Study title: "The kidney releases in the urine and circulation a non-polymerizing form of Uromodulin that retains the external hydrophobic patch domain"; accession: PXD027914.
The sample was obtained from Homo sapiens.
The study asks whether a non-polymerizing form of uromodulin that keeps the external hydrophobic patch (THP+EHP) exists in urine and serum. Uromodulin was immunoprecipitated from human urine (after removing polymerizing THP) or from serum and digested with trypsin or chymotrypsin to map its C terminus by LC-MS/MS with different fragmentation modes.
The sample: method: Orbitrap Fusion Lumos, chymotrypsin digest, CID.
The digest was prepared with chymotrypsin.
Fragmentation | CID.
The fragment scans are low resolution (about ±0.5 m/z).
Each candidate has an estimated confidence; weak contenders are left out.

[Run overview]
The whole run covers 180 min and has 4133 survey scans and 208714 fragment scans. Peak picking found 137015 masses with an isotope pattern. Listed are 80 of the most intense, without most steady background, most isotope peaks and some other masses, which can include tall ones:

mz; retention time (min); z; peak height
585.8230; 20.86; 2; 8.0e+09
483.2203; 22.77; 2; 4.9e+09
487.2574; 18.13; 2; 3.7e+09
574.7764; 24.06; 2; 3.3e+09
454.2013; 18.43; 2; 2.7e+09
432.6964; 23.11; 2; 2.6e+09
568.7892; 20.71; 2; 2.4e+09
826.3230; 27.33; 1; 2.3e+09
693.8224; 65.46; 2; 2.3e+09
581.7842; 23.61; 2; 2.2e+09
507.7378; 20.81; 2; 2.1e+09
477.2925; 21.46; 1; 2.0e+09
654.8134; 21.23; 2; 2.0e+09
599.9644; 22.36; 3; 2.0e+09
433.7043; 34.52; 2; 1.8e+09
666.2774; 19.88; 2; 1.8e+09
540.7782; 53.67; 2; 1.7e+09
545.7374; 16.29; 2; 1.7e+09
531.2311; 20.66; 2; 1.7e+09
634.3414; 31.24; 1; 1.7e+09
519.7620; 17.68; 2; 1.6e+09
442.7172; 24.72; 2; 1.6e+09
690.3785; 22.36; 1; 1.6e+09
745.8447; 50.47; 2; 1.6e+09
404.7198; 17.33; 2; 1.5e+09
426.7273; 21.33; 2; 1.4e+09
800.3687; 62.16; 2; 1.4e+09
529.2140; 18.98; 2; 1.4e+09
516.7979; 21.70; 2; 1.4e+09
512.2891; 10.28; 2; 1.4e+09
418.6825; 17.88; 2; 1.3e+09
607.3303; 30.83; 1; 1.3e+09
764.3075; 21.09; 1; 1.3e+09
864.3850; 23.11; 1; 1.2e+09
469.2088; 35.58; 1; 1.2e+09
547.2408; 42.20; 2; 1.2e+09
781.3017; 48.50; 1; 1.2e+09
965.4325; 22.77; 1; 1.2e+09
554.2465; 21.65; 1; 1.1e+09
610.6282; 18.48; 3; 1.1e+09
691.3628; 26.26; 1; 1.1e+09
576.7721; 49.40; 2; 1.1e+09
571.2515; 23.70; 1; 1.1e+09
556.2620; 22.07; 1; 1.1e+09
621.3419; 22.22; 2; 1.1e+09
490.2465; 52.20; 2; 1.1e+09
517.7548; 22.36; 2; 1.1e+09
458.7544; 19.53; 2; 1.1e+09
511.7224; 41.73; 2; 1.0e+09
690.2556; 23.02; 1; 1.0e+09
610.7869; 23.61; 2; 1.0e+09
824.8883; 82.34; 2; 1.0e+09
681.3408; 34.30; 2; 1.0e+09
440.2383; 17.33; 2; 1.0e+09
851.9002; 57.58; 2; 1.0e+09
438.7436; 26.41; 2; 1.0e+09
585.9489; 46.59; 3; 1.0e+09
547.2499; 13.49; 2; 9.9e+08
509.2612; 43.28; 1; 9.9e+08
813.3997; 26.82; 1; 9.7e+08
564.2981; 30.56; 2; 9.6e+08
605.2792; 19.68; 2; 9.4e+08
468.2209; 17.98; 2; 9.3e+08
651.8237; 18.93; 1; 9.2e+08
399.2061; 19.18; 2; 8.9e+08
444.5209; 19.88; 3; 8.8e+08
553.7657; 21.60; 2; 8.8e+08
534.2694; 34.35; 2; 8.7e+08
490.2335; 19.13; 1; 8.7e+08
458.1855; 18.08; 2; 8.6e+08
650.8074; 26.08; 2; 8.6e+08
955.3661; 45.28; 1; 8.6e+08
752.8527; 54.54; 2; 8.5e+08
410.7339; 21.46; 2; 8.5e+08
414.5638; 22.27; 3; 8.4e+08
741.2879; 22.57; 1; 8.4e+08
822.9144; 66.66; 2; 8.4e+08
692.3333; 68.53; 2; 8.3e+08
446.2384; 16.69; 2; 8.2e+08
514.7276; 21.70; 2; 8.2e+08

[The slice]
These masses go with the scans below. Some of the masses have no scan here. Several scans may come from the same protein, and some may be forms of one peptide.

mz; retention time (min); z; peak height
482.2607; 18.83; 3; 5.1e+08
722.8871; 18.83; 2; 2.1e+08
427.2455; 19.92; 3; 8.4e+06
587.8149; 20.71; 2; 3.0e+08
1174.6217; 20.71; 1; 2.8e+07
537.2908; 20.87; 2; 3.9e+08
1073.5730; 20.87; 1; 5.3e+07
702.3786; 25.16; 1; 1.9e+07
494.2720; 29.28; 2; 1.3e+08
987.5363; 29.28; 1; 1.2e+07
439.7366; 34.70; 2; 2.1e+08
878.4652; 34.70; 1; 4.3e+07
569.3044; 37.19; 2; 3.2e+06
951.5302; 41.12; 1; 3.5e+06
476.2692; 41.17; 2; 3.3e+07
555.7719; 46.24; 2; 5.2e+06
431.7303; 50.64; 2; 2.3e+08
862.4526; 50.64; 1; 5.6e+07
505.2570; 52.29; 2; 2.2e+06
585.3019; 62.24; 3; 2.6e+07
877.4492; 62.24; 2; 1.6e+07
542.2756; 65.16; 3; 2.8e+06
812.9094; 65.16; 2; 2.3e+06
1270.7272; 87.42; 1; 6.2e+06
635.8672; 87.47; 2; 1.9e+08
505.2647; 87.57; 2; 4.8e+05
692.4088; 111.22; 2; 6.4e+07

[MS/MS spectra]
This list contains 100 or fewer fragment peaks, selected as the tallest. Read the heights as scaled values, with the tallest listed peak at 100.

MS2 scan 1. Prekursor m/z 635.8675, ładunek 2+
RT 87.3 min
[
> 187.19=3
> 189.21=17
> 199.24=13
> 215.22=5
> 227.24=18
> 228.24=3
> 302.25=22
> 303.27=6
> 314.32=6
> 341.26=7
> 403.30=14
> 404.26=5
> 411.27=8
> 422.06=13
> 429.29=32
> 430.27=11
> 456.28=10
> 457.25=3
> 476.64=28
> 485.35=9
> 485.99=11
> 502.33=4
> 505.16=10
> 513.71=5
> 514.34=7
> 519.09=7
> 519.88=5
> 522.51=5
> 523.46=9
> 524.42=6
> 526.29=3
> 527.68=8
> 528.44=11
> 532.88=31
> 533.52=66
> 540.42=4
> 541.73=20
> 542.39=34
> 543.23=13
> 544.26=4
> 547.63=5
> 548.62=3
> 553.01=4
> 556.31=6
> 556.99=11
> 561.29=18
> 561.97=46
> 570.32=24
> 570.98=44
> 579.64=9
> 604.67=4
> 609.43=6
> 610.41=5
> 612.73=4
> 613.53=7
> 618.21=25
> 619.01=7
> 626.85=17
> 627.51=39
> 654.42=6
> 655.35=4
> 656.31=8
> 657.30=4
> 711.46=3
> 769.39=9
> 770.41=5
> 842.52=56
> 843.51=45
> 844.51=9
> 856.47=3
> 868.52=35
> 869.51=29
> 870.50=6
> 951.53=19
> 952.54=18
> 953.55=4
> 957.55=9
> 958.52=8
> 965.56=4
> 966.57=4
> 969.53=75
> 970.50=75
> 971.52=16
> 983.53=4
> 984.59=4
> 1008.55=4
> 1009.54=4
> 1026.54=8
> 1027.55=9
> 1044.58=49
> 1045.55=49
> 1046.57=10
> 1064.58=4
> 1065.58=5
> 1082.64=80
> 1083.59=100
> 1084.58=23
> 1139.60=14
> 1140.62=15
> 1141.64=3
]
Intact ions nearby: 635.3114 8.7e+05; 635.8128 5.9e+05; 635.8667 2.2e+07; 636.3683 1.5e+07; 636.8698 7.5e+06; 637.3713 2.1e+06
Peaks accounted for: y2 +GL 189.21; y3 +I 302.25; y4 +T 403.30; y5 +V 502.33; y8 +PDK 842.52; y8^2+ 422.06; y9 +D 957.55; y10 +S 1044.58; y11^2+ +L 579.64; b2 +LL 227.24; b3 +S 314.32; b4 +D 429.29; b5 +P 526.29; b7 +DK 769.39; b8 +V 868.52; b9 +T 969.53; b10 +I 1082.64; b11 +G 1139.60; y10-H2O 1026.54; y10-NH3 1027.55; y11-NH3 1140.62; b4-H2O 411.27; b9-H2O 951.53; b10-H2O 1064.58; b10-NH3 1065.58; a2 199.24; y5-NH3 or b9^2+ 485.35; b11^2+ or y11-H2O^2+ 570.32; precursor-H2O^2+ 626.85; y4 isotope 404.26; b4 isotope 430.27; b7 isotope 770.41; y11-NH3 isotope 1141.64
Candidates, best first:
- LLSDPDKVTIGL 99%

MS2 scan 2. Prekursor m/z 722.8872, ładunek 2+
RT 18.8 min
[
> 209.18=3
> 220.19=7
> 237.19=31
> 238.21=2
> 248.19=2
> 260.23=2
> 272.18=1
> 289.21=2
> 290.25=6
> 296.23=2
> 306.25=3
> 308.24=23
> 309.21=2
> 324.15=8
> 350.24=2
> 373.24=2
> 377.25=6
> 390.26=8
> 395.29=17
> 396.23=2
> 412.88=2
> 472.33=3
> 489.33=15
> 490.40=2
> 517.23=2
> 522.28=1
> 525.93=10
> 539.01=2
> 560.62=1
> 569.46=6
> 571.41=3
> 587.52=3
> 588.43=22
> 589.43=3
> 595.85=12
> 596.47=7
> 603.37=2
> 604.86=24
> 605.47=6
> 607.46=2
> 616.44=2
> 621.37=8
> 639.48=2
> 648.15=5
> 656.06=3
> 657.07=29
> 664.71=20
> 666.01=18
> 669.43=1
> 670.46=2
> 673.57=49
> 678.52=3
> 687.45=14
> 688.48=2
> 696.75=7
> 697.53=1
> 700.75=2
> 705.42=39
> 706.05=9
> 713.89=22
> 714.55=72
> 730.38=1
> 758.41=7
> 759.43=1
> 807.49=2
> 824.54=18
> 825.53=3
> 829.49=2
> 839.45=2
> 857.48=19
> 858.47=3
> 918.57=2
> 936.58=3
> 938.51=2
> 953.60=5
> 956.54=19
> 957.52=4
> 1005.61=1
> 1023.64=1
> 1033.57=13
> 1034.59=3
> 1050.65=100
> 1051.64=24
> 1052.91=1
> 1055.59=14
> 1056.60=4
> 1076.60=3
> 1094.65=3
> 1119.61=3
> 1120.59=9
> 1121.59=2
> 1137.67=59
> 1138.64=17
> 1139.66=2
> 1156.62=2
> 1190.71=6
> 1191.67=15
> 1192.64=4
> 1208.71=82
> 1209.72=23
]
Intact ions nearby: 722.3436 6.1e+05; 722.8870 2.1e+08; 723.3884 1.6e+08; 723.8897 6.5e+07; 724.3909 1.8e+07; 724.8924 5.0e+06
Peaks accounted for: y2 +RN 289.21; y3 +T 390.26; y4 +V 489.33; y5 +V 588.43; y6 +V 687.45; y7 +H 824.54; y7^2+ 412.88; y8 +E 953.60; y9 +P 1050.65; y9^2+ 525.93; y10 +S 1137.67; y10^2+ 569.46; y11 +A 1208.71; y11^2+ 604.86; y12^2+ +H 673.57; b2 +VH 237.19; b3 +A 308.24; b4 +S 395.29; b6 +PE 621.37; b7 +H 758.41; b8 +V 857.48; b9 +V 956.54; b10 +V 1055.59; b11 +T 1156.62; b12^2+ +R 657.07; y3-NH3 373.24; y4-NH3 472.33; y5-NH3 571.41; y7-NH3 807.49; y8-NH3 936.58; y9-NH3 1033.57; y10-H2O 1119.61; y10-NH3 1120.59; y11-H2O 1190.71; y11-NH3 1191.67; y11-H2O^2+ 595.85; b2-NH3 220.19; b3-H2O 290.25; b4-H2O 377.25; b8-H2O 839.45; a2 209.18; a8 829.49; precursor-H2O^2+ 713.89; b4 isotope 396.23; y4 isotope 490.40; y5 isotope 589.43; y6 isotope 688.48; b7 isotope 759.43; y7 isotope 825.53; b8 isotope 858.47; b9 isotope 957.52; y9-NH3 isotope 1034.59; y9 isotope 1051.64; b10 isotope 1056.60; y10-NH3 isotope 1121.59; y11-NH3 isotope 1192.64; y11 isotope 1209.72
Candidates, best first:
- VHASPEHVVVTRN 99%

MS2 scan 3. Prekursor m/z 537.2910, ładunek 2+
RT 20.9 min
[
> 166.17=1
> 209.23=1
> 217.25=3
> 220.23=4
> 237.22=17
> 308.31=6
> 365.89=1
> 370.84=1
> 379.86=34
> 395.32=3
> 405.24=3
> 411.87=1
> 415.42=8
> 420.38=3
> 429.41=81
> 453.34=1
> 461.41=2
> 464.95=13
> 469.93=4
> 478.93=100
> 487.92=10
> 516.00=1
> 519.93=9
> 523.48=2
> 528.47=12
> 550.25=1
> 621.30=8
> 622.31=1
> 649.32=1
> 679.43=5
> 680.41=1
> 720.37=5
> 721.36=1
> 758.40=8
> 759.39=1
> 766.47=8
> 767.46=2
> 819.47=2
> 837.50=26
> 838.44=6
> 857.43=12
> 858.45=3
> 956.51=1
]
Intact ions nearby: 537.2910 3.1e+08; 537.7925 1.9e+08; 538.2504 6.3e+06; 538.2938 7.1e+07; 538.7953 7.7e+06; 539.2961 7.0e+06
Compared with scan 2, this peptide measures about 371.19 Da lighter. The peaks in common include scan 2's b2, b3, b4, b6, b7 and b8. Moved by the same mass: that scan's y5 to 217.25 (y2 here), y7 to 453.34 (y4 here), y9 to 679.43 (y6 here), y10 to 766.47 (y7 here), y11 to 837.50 (y8 here).
Peaks accounted for: y2 +VV 217.25; y4 +HV 453.34; y6 +PE 679.43; y7 +S 766.47; y8 +A 837.50; y9^2+ +H 487.92; b2 +VH 237.22; b3 +A 308.31; b4 +S 395.32; b6 +PE 621.30; b7 +H 758.40; b7^2+ 379.86; b8 +V 857.43; b8^2+ 429.41; y8-H2O 819.47; a2 209.23; b9^2+ or y9-H2O^2+ 478.93; precursor-H2O^2+ 528.47; b6 isotope 622.31; y6 isotope 680.41; b7 isotope 759.39; y7 isotope 767.46; y8 isotope 838.44; b8 isotope 858.45
Candidates, best first:
- VHASPEHVVV 99%

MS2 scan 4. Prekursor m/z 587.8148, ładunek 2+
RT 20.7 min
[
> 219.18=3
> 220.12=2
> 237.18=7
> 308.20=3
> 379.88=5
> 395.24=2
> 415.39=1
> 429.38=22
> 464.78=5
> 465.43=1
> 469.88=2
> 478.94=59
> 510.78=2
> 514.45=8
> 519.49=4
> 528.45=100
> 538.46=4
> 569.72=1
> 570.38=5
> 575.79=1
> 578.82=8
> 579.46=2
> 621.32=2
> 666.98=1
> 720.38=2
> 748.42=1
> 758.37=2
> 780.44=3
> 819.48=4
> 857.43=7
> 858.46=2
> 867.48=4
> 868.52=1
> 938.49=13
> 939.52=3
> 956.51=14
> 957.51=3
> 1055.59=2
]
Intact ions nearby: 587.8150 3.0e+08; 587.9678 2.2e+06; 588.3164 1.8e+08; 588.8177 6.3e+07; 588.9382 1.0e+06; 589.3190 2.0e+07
Against scan 3, this peptide measures about 101.05 Da heavier. The peaks in common include that scan's b2, b3, b4, b6, b7, b7^2+, b8 and b8^2+. Moved by the same mass, divided by the ion's charge: that scan's y6 to 780.44 (y7 here), y7 to 867.48 (y8 here), y8 to 938.49 (y9 here), y9^2+ to 538.46 (y10^2+ here).
Peaks accounted for: y7 780.44; y8 +S 867.48; y9 +A 938.49; y10^2+ +H 538.46; b2 +VH 237.18; b3 +A 308.20; b4 +S 395.24; b6 +PE 621.32; b7 +H 758.37; b7^2+ 379.88; b8 +V 857.43; b8^2+ 429.38; b9 +V 956.51; b9^2+ 478.94; b10 +V 1055.59; b10^2+ 528.45; precursor-H2O^2+ 578.82; b8 isotope 858.46; y8 isotope 868.52; b9 isotope 957.51
Candidates, best first:
- VHASPEHVVVT 99%

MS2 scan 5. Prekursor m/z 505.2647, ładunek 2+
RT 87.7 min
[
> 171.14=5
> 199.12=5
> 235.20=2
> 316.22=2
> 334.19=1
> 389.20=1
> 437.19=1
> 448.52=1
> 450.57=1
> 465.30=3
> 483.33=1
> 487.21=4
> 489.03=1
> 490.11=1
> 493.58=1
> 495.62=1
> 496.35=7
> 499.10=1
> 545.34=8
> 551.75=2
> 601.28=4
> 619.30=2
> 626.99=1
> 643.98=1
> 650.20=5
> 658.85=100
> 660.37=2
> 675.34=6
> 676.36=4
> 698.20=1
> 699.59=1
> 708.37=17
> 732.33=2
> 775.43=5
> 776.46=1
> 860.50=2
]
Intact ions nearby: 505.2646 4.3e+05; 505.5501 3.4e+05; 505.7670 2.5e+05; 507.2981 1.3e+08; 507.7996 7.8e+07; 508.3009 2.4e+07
Peaks accounted for: y5 545.34; y7 +VM 775.43; b4 465.30; b6 +PG 619.30; b7 +L 732.33; b8 +K 860.50; b3-H2O 316.22; b6-H2O 601.28; precursor-H2O^2+ 496.35; y7 isotope 776.46
Candidates, best first:
- FSVMPGLKM 99%

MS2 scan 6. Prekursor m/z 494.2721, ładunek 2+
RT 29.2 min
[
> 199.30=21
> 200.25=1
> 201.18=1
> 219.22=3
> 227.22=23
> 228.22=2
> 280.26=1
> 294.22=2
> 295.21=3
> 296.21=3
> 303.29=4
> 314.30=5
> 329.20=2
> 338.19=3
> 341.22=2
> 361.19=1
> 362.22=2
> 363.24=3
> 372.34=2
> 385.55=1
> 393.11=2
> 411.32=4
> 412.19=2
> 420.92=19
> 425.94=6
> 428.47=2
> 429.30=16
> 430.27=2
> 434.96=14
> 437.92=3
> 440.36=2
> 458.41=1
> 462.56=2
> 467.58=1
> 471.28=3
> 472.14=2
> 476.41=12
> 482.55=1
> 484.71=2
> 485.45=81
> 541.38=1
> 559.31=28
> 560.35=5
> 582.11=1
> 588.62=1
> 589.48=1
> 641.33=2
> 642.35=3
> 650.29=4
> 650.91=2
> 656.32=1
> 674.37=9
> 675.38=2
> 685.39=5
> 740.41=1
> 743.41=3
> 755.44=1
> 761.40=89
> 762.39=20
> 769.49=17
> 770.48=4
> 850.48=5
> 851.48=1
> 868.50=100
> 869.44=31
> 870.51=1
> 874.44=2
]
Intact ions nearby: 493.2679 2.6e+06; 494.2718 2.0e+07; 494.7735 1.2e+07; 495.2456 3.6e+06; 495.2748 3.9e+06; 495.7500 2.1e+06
Relative to scan 1, this peptide measures about 283.19 Da lighter. Shared peaks include scan 1's b2, b3, b4, b7 and b8. Moved by the same mass, divided by the ion's charge: scan 1's y5 to 219.22 (y2 here), y8 to 559.31 (y5 here), y9 to 674.37 (y6 here), y10 to 761.40 (y7 here), y11^2+ to 437.92 (y8^2+ here).
Peaks accounted for: y2 +VT 219.22; y5 +PDK 559.31; y6 +D 674.37; y7 +S 761.40; y8 +L 874.44; y8^2+ 437.92; b2 +LL 227.22; b3 +S 314.30; b4 +D 429.30; b7 +PDK 769.49; b8 +V 868.50; b8^2+ 434.96; y7-H2O 743.41; b3-H2O 296.21; b4-H2O 411.32; b8-H2O 850.48; a2 199.30; precursor-H2O^2+ 485.45; b4 isotope 430.27; y5 isotope 560.35; y6 isotope 675.38; y7 isotope 762.39; b7 isotope 770.48; b8 isotope 869.44
Candidates, best first:
- LLSDPDKVT 99%

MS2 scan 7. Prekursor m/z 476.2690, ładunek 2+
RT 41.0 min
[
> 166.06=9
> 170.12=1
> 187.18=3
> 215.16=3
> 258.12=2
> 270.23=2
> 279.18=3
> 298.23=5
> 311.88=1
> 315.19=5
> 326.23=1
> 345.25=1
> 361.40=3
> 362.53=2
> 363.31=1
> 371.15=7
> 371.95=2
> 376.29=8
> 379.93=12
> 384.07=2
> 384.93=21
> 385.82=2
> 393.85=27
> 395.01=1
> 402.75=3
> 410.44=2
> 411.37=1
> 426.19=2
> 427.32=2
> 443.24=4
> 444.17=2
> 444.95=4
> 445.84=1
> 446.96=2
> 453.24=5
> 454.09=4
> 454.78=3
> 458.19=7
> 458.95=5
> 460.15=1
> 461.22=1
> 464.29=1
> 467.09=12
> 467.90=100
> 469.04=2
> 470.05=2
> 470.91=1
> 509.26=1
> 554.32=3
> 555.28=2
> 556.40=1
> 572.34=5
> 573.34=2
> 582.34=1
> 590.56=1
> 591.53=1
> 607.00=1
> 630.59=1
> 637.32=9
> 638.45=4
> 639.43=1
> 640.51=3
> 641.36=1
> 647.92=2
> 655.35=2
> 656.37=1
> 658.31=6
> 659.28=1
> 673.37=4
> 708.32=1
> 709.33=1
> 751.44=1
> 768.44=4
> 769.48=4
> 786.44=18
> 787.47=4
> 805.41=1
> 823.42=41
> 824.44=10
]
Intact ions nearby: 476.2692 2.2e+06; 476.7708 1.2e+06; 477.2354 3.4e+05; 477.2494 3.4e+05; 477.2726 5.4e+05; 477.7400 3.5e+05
Peaks accounted for: y1 +F 166.06; y2 +L 279.18; y5 +KET 637.32; y6 +W 823.42; b2 +KW 315.19; b3 +K 443.24; b4 +E 572.34; b5 +T 673.37; b6 +L 786.44; b6^2+ 393.85; b2-NH3 298.23; b4-H2O 554.32; b6-H2O 768.44; b6-NH3 769.48; b6-H2O^2+ 384.93; precursor-H2O^2+ 467.09; b4 isotope 573.34; y5 isotope 638.45; b6 isotope 787.47; y6 isotope 824.44
Candidates, best first:
- KWKETLF 99%

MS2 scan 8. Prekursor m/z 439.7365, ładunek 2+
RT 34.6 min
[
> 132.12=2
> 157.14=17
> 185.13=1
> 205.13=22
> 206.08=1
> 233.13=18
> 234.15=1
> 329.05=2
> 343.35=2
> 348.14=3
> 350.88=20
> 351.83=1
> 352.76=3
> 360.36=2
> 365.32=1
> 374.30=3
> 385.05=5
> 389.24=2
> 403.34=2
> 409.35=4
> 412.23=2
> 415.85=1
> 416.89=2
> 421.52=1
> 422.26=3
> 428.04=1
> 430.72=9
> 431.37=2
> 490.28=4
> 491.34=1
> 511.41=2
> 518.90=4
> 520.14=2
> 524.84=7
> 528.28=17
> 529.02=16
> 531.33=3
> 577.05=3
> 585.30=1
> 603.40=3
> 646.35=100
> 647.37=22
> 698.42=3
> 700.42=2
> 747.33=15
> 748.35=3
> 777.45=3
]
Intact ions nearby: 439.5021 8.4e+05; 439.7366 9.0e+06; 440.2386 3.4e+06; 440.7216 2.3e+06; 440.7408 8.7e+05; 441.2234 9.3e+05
Peaks accounted for: y1 +L 132.12; y5 531.33; y6 +D 646.35; y7 +M 777.45; y7^2+ 389.24; b2 +TM 233.13; b3 +D 348.14; b7 747.33; a2 205.13; precursor-H2O^2+ 430.72; y6 isotope 647.37; b7 isotope 748.35
Candidates, best first:
- TMDKTGLL 99%

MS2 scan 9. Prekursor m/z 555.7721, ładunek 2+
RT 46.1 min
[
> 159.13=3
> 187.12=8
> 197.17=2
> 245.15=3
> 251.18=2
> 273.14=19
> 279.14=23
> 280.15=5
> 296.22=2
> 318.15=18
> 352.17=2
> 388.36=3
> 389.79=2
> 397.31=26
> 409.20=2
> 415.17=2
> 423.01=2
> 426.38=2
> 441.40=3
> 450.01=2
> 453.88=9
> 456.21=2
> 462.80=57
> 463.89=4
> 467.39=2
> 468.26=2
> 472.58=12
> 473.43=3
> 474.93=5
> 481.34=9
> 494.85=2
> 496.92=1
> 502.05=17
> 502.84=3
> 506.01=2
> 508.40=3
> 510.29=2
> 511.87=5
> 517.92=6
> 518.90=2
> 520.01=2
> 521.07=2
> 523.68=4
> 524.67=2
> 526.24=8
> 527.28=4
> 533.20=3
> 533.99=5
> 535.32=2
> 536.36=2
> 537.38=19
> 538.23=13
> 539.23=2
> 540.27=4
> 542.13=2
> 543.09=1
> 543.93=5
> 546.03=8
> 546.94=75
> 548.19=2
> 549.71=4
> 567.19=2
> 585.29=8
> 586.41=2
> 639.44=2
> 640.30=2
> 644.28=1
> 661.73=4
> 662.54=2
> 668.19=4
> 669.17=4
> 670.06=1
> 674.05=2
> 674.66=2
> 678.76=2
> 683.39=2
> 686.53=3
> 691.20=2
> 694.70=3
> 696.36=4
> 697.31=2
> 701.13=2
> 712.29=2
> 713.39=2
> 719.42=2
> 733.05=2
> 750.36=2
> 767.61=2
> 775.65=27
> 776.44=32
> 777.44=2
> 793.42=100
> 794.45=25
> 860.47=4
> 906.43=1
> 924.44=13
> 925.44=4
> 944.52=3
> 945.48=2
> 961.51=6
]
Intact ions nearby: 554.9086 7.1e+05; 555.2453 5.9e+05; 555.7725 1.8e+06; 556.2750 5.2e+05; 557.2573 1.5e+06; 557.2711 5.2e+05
Peaks accounted for: y2 +TM 251.18; y4 +KM[Oxidation] 526.24; y5 +L 639.44; y7 +PG 793.42; y8 +M 924.44; y8^2+ 462.80; b2 +SV 187.12; b3 +M 318.15; b6 +PGL 585.29; b8 +KM[Oxidation] 860.47; b9 +T 961.51; b9^2+ 481.34; y7-NH3 776.44; y8-H2O^2+ 453.88; b9-NH3 944.52; a2 159.13; y7^2+ or b4-H2O 397.31; precursor-H2O^2+ 546.94; y4 isotope 527.28; b6 isotope 586.41; y7-NH3 isotope 777.44; y7 isotope 794.45; y8 isotope 925.44; b9-NH3 isotope 945.48
Candidates, best first:
- SVMPGLKM[Oxidation]TM 99%

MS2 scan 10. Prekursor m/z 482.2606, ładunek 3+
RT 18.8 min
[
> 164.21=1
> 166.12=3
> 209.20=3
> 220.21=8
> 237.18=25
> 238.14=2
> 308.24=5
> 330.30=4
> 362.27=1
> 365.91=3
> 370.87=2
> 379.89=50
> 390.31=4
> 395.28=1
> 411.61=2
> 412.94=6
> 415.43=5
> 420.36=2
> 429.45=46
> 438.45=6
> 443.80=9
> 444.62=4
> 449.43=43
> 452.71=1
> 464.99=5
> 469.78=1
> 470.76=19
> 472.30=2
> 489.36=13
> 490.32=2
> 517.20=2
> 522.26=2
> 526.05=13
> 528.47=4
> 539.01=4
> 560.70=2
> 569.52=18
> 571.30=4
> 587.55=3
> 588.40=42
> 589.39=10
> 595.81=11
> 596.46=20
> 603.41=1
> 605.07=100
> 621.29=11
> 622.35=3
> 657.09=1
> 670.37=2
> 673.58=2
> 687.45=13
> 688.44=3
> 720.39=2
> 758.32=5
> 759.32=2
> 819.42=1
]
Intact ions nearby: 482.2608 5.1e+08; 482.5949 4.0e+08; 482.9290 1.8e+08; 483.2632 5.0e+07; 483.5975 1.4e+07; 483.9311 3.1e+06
Same neutral mass as scan 2, in a different charge state and at about the same time. The peaks in common include that scan's y4, y5, y6, y7^2+, y9^2+, y10^2+, y11^2+ and y12^2+.
Peaks accounted for: y3 +TRN 390.31; y4 +V 489.36; y5 +V 588.40; y6 +V 687.45; y7^2+ +H 412.94; y9^2+ +PE 526.05; y10^2+ +S 569.52; y11^2+ +A 605.07; y12^2+ +H 673.58; y12^3+ 449.43; b2 +VH 237.18; b3 +A 308.24; b4 +S 395.28; b6 +PE 621.29; b7 +H 758.32; b7^2+ 379.89; b8^2+ +V 429.45; b10^2+ +VV 528.47; y4-NH3 472.30; y11-H2O^2+ 595.81; a2 209.20; y4 isotope 490.32; y5 isotope 589.39; b6 isotope 622.35; y6 isotope 688.44; b7 isotope 759.32
Candidates, best first:
- VHASPEHVVVTRN 99%

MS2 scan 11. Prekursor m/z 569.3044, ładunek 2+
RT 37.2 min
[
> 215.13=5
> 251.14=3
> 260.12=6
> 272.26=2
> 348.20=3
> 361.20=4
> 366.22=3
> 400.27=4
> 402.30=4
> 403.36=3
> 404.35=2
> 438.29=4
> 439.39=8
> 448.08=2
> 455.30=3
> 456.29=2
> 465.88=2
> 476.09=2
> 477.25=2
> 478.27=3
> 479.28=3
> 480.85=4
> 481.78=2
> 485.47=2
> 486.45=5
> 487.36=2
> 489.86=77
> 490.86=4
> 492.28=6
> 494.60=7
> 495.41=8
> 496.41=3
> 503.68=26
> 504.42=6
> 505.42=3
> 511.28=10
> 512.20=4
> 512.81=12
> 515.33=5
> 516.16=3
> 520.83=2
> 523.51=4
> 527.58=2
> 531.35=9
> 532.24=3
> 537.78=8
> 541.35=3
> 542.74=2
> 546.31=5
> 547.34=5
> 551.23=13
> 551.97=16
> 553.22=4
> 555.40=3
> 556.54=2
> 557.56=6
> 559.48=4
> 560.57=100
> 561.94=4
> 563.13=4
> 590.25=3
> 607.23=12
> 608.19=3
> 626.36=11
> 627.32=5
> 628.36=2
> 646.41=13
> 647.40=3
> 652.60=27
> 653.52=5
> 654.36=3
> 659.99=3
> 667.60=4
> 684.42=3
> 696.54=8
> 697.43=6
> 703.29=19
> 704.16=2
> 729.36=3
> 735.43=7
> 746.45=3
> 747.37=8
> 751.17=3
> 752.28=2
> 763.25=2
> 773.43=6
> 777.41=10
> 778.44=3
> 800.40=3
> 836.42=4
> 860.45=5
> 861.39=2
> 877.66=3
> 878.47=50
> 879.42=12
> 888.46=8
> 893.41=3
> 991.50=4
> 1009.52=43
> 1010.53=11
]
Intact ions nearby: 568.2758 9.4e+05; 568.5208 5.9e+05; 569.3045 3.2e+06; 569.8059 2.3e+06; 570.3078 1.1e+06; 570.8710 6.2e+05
Compared with scan 8, this peptide measures about 259.14 Da heavier. Shared peaks include scan 8's y5, y6 and y7. Shifted by that mass: scan 8's b2 to 492.28 (b4 here), b3 to 607.23 (b5 here).
Peaks accounted for: y5 531.35; y6 +D 646.41; y7 +M 777.41; y8 +T 878.47; y9 +M 1009.52; b2 +KM 260.12; b3 +T 361.20; b4 +M 492.28; b5 +D 607.23; b6 +K 735.43; b7 +T 836.42; b8 +G 893.41; b9^2+ +L 503.68; y8-H2O 860.45; y9-H2O 991.50; b5-NH3 590.25; precursor-H2O^2+ 560.57; y5 isotope 532.24; b5 isotope 608.19; y6 isotope 647.40; y7 isotope 778.44; y8 isotope 879.42; y9 isotope 1010.53
Candidates, best first:
- KMTMDKTGLL 99%

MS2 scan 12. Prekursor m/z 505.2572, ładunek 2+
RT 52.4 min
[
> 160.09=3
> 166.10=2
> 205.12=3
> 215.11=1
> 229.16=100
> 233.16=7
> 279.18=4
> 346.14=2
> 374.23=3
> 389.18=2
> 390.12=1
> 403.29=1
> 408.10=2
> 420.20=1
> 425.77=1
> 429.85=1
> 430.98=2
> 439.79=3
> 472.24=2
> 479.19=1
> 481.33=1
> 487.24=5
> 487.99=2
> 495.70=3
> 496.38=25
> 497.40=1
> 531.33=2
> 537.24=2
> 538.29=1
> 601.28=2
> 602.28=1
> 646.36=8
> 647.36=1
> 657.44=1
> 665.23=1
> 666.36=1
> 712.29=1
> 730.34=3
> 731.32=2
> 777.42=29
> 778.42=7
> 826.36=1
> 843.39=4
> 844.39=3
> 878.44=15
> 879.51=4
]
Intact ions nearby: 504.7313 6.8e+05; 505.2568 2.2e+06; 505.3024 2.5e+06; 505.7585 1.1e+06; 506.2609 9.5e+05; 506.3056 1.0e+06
Against scan 11, this peptide measures about 128.09 Da lighter. Shared peaks include scan 11's y6 and y7. Moved by the same mass: scan 11's b3 to 233.16 (b2 here), b5 to 479.19 (b4 here).
Peaks accounted for: y6 646.36; y7 +M 777.42; b2 +MT 233.16; b4 +MD 479.19; b3-H2O 346.14; a2 205.12; y8 or b8 878.44; precursor-H2O^2+ 496.38; y6 isotope 647.36; y7 isotope 778.42
Candidates, best first:
- MTMDKTGLL 99%

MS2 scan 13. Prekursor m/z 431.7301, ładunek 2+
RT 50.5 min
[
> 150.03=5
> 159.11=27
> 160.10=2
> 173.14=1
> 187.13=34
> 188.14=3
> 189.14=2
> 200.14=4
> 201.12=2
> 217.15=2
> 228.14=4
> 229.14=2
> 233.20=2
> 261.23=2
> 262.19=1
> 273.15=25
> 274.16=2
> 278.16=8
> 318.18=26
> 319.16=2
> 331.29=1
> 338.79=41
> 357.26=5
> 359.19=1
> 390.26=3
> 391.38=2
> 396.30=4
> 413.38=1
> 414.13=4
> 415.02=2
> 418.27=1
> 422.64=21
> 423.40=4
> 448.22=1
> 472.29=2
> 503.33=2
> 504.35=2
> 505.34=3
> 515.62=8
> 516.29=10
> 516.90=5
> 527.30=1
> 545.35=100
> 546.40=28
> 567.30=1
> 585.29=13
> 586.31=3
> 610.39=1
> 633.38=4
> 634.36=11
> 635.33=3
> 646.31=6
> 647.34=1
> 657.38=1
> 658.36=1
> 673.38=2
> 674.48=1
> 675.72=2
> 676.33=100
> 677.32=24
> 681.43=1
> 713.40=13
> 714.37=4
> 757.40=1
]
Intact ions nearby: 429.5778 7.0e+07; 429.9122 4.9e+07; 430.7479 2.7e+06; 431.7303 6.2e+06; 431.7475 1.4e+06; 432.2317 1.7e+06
Compared with scan 5, the neutral mass is about 147.07 Da lighter. Shared peaks include scan 5's y5. Shifted by that mass: scan 5's b4 to 318.18 (b3 here), b6 to 472.29 (b5 here), b7 to 585.29 (b6 here), b8 to 713.40 (b7 here).
Peaks accounted for: y1 +M 150.03; y2 +K 278.16; y5 +PGL 545.35; y5^2+ 273.15; y6 +M 676.33; y6^2+ 338.79; b2 +SV 187.13; b3 +M 318.18; b5 +PG 472.29; b6 +L 585.29; b7 +K 713.40; a2 159.11; precursor-H2O^2+ 422.64; y5 isotope 546.40; b6 isotope 586.31; y6 isotope 677.32; b7 isotope 714.37
Candidates, best first:
- SVMPGLKM 99%

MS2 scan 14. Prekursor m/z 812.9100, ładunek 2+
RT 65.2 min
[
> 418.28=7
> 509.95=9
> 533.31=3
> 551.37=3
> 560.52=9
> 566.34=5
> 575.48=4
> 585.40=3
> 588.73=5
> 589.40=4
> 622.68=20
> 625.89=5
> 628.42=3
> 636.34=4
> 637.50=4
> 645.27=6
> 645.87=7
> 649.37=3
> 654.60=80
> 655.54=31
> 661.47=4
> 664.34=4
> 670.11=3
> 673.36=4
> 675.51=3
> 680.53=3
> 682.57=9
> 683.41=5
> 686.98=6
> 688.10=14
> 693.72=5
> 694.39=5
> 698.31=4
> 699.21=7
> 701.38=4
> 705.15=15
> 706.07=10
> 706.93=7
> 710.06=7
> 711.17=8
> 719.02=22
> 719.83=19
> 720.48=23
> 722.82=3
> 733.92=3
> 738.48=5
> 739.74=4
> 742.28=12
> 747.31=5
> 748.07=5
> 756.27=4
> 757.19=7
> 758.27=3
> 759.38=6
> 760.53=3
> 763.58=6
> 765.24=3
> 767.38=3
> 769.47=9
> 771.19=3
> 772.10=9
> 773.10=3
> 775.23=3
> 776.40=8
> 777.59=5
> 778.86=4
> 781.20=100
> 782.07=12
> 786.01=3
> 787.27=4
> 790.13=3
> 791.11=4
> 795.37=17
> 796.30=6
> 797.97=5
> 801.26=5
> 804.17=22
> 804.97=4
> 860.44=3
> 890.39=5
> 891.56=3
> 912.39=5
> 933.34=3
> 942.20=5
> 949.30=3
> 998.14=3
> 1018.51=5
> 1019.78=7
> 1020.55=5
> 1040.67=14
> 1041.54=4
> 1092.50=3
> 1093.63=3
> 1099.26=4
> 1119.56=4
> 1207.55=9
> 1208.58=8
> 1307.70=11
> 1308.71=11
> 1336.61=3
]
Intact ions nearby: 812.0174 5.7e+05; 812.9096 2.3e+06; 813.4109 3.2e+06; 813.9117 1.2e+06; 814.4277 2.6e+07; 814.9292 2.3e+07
Relative to scan 9, the neutral mass is about 514.28 Da heavier. The peaks in common include scan 9's b6 and b8. Moved by the same mass: scan 9's y4 to 1040.67 (y9 here), y7 to 1307.70 (y12 here).
Peaks accounted for: y4 418.28; y5 +D 533.31; y6 +M 664.34; y8 +M[Oxidation]T 912.39; y9 +K 1040.67; y12 +PGL 1307.70; y12^2+ 654.60; y14^2+ +VM 769.47; b6 585.40; b8 +KM[Oxidation] 860.44; b10 +TM 1092.50; b11 +D 1207.55; b13^2+ +KT 719.02; precursor-H2O^2+ 804.17; y9 isotope 1041.54; b11 isotope 1208.58; y12 isotope 1308.71
Candidates, best first:
- SVMPGLKM[Oxidation]TMDKTGL 95%

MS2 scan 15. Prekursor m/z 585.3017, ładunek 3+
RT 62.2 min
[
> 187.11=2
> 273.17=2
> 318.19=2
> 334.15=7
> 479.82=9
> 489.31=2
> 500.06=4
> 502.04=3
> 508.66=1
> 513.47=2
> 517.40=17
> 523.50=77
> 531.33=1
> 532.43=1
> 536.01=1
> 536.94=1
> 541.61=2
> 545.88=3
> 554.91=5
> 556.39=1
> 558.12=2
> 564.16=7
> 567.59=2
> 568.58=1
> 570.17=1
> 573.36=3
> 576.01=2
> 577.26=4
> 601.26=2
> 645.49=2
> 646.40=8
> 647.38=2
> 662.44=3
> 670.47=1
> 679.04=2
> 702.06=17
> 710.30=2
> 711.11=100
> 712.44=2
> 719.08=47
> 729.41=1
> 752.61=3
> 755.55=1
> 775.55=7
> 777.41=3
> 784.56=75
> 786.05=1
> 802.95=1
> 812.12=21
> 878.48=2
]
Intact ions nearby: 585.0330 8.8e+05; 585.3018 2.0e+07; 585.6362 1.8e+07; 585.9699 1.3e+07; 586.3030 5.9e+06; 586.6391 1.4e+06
Relative to scan 11, the neutral mass is about 616.29 Da heavier. The peaks in common include that scan's y6 and y7. Shifted by that mass, divided by the ion's charge: scan 11's b9^2+ to 812.12 (b15^2+ here).
Peaks accounted for: y6 646.40; y7 +M 777.41; y10^2+ +KM[Oxidation]T 577.26; y12^2+ +GL 662.44; y13^2+ +P 711.11; y14^2+ +M[Oxidation] 784.56; y14^3+ 523.50; b2 +SV 187.11; b3 +M[Oxidation] 334.15; b10^2+ 554.91; b15^2+ 812.12; y13-H2O^2+ 702.06; y14-H2O^2+ 775.55; y14-H2O^3+ 517.40; b10-H2O^2+ 545.88; a6 573.36; y6 isotope 647.38
Candidates, best first:
- SVM[Oxidation]PGLKM[Oxidation]TMDKTGLL 98%

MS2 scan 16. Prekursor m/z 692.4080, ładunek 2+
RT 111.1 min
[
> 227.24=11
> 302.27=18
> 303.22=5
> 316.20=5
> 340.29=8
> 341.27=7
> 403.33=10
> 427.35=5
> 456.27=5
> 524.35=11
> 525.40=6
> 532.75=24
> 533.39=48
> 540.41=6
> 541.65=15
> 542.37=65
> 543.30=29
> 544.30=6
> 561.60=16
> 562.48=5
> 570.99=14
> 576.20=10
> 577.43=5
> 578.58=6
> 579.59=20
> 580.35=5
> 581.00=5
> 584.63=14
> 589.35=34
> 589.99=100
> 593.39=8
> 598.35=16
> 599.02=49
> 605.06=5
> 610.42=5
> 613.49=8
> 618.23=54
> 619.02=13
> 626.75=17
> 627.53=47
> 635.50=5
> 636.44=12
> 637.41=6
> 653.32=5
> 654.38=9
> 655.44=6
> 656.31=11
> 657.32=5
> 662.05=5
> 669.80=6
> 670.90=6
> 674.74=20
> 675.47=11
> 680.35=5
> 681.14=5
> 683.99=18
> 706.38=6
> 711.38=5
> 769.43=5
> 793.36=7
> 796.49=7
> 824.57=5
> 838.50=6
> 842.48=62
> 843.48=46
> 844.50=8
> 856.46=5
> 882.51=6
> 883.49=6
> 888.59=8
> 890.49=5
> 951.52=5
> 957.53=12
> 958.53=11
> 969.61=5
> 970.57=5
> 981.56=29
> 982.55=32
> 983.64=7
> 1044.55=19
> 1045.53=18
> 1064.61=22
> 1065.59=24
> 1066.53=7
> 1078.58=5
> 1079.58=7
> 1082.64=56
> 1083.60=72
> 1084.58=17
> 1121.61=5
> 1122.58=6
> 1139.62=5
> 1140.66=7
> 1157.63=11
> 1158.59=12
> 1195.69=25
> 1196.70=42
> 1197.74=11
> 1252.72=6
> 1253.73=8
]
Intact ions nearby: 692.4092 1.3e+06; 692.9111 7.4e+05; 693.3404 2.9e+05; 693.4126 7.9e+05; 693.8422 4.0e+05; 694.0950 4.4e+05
Compared with scan 1, the neutral mass is about 113.08 Da heavier. Shared peaks include that scan's b2, y3, y4, y8, y9, y10 and y11^2+. Moved by the same mass: that scan's b3 to 427.35 (b4 here), b4 to 542.37 (b5 here), b7 to 882.51 (b8 here), b8 to 981.56 (b9 here), b9 to 1082.64 (b10 here).
Peaks accounted for: y3 +IGL 302.27; y4 +T 403.33; y8 842.48; y9 +D 957.53; y10 +S 1044.55; y11 +L 1157.63; y11^2+ 579.59; b2 +LL 227.24; b3 +L 340.29; b4 +S 427.35; b5 +D 542.37; b8 +PDK 882.51; b9 +V 981.56; b10 +T 1082.64; b11 +I 1195.69; b11^2+ 598.35; y8-H2O 824.57; y11-H2O 1139.62; y11-NH3 1140.66; y12-NH3 1253.73; b5-H2O 524.35; b10-H2O 1064.61; b10-NH3 1065.59; b5 isotope 543.30; b10-NH3 isotope 1066.53
Candidates, best first:
- LLLSDPDKVTIGL 99%

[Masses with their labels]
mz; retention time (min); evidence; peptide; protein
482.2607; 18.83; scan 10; VHASPEHVVVTRN; ITIH4
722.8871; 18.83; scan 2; VHASPEHVVVTRN; ITIH4
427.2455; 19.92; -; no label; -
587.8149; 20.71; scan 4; VHASPEHVVVT; ITIH4
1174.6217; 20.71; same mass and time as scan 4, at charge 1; VHASPEHVVVT; ITIH4
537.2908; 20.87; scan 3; VHASPEHVVV; ITIH4
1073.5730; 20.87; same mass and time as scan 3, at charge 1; VHASPEHVVV; ITIH4
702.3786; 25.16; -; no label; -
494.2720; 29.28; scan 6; LLSDPDKVT; ITIH4
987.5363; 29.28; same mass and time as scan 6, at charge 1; LLSDPDKVT; ITIH4
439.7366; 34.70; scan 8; TMDKTGLL; ITIH4
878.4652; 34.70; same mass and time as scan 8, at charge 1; TMDKTGLL; ITIH4
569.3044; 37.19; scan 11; KMTMDKTGLL; ITIH4
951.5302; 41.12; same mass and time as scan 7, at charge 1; KWKETLF; ITIH4
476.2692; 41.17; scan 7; KWKETLF; ITIH4
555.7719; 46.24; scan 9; SVMPGLKM[Oxidation]TM; ITIH4
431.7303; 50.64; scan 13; SVMPGLKM; ITIH4
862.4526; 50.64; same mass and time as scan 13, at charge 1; SVMPGLKM; ITIH4
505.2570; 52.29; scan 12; MTMDKTGLL; ITIH4
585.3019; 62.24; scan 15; SVM[Oxidation]PGLKM[Oxidation]TMDKTGLL; ITIH4
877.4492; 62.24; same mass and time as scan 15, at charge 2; SVM[Oxidation]PGLKM[Oxidation]TMDKTGLL; ITIH4
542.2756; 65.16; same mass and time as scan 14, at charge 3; SVMPGLKM[Oxidation]TMDKTGL; ITIH4
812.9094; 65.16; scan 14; SVMPGLKM[Oxidation]TMDKTGL; ITIH4
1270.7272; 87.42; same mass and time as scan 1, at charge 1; LLSDPDKVTIGL; ITIH4
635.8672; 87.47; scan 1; LLSDPDKVTIGL; ITIH4
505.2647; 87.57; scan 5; FSVMPGLKM; ITIH4
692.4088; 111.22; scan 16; LLLSDPDKVTIGL; ITIH4

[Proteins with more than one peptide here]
- Scans 1, 2, 3, 4, 5, 6, 7, 8, 9, 10, 11, 12, 13, 14, 15 and 16: 15 peptides of Inter-alpha-trypsin inhibitor heavy chain H4 (ITIH4, Q14624). These scans cover residues 794-806 and 813-847 of its 930 residues.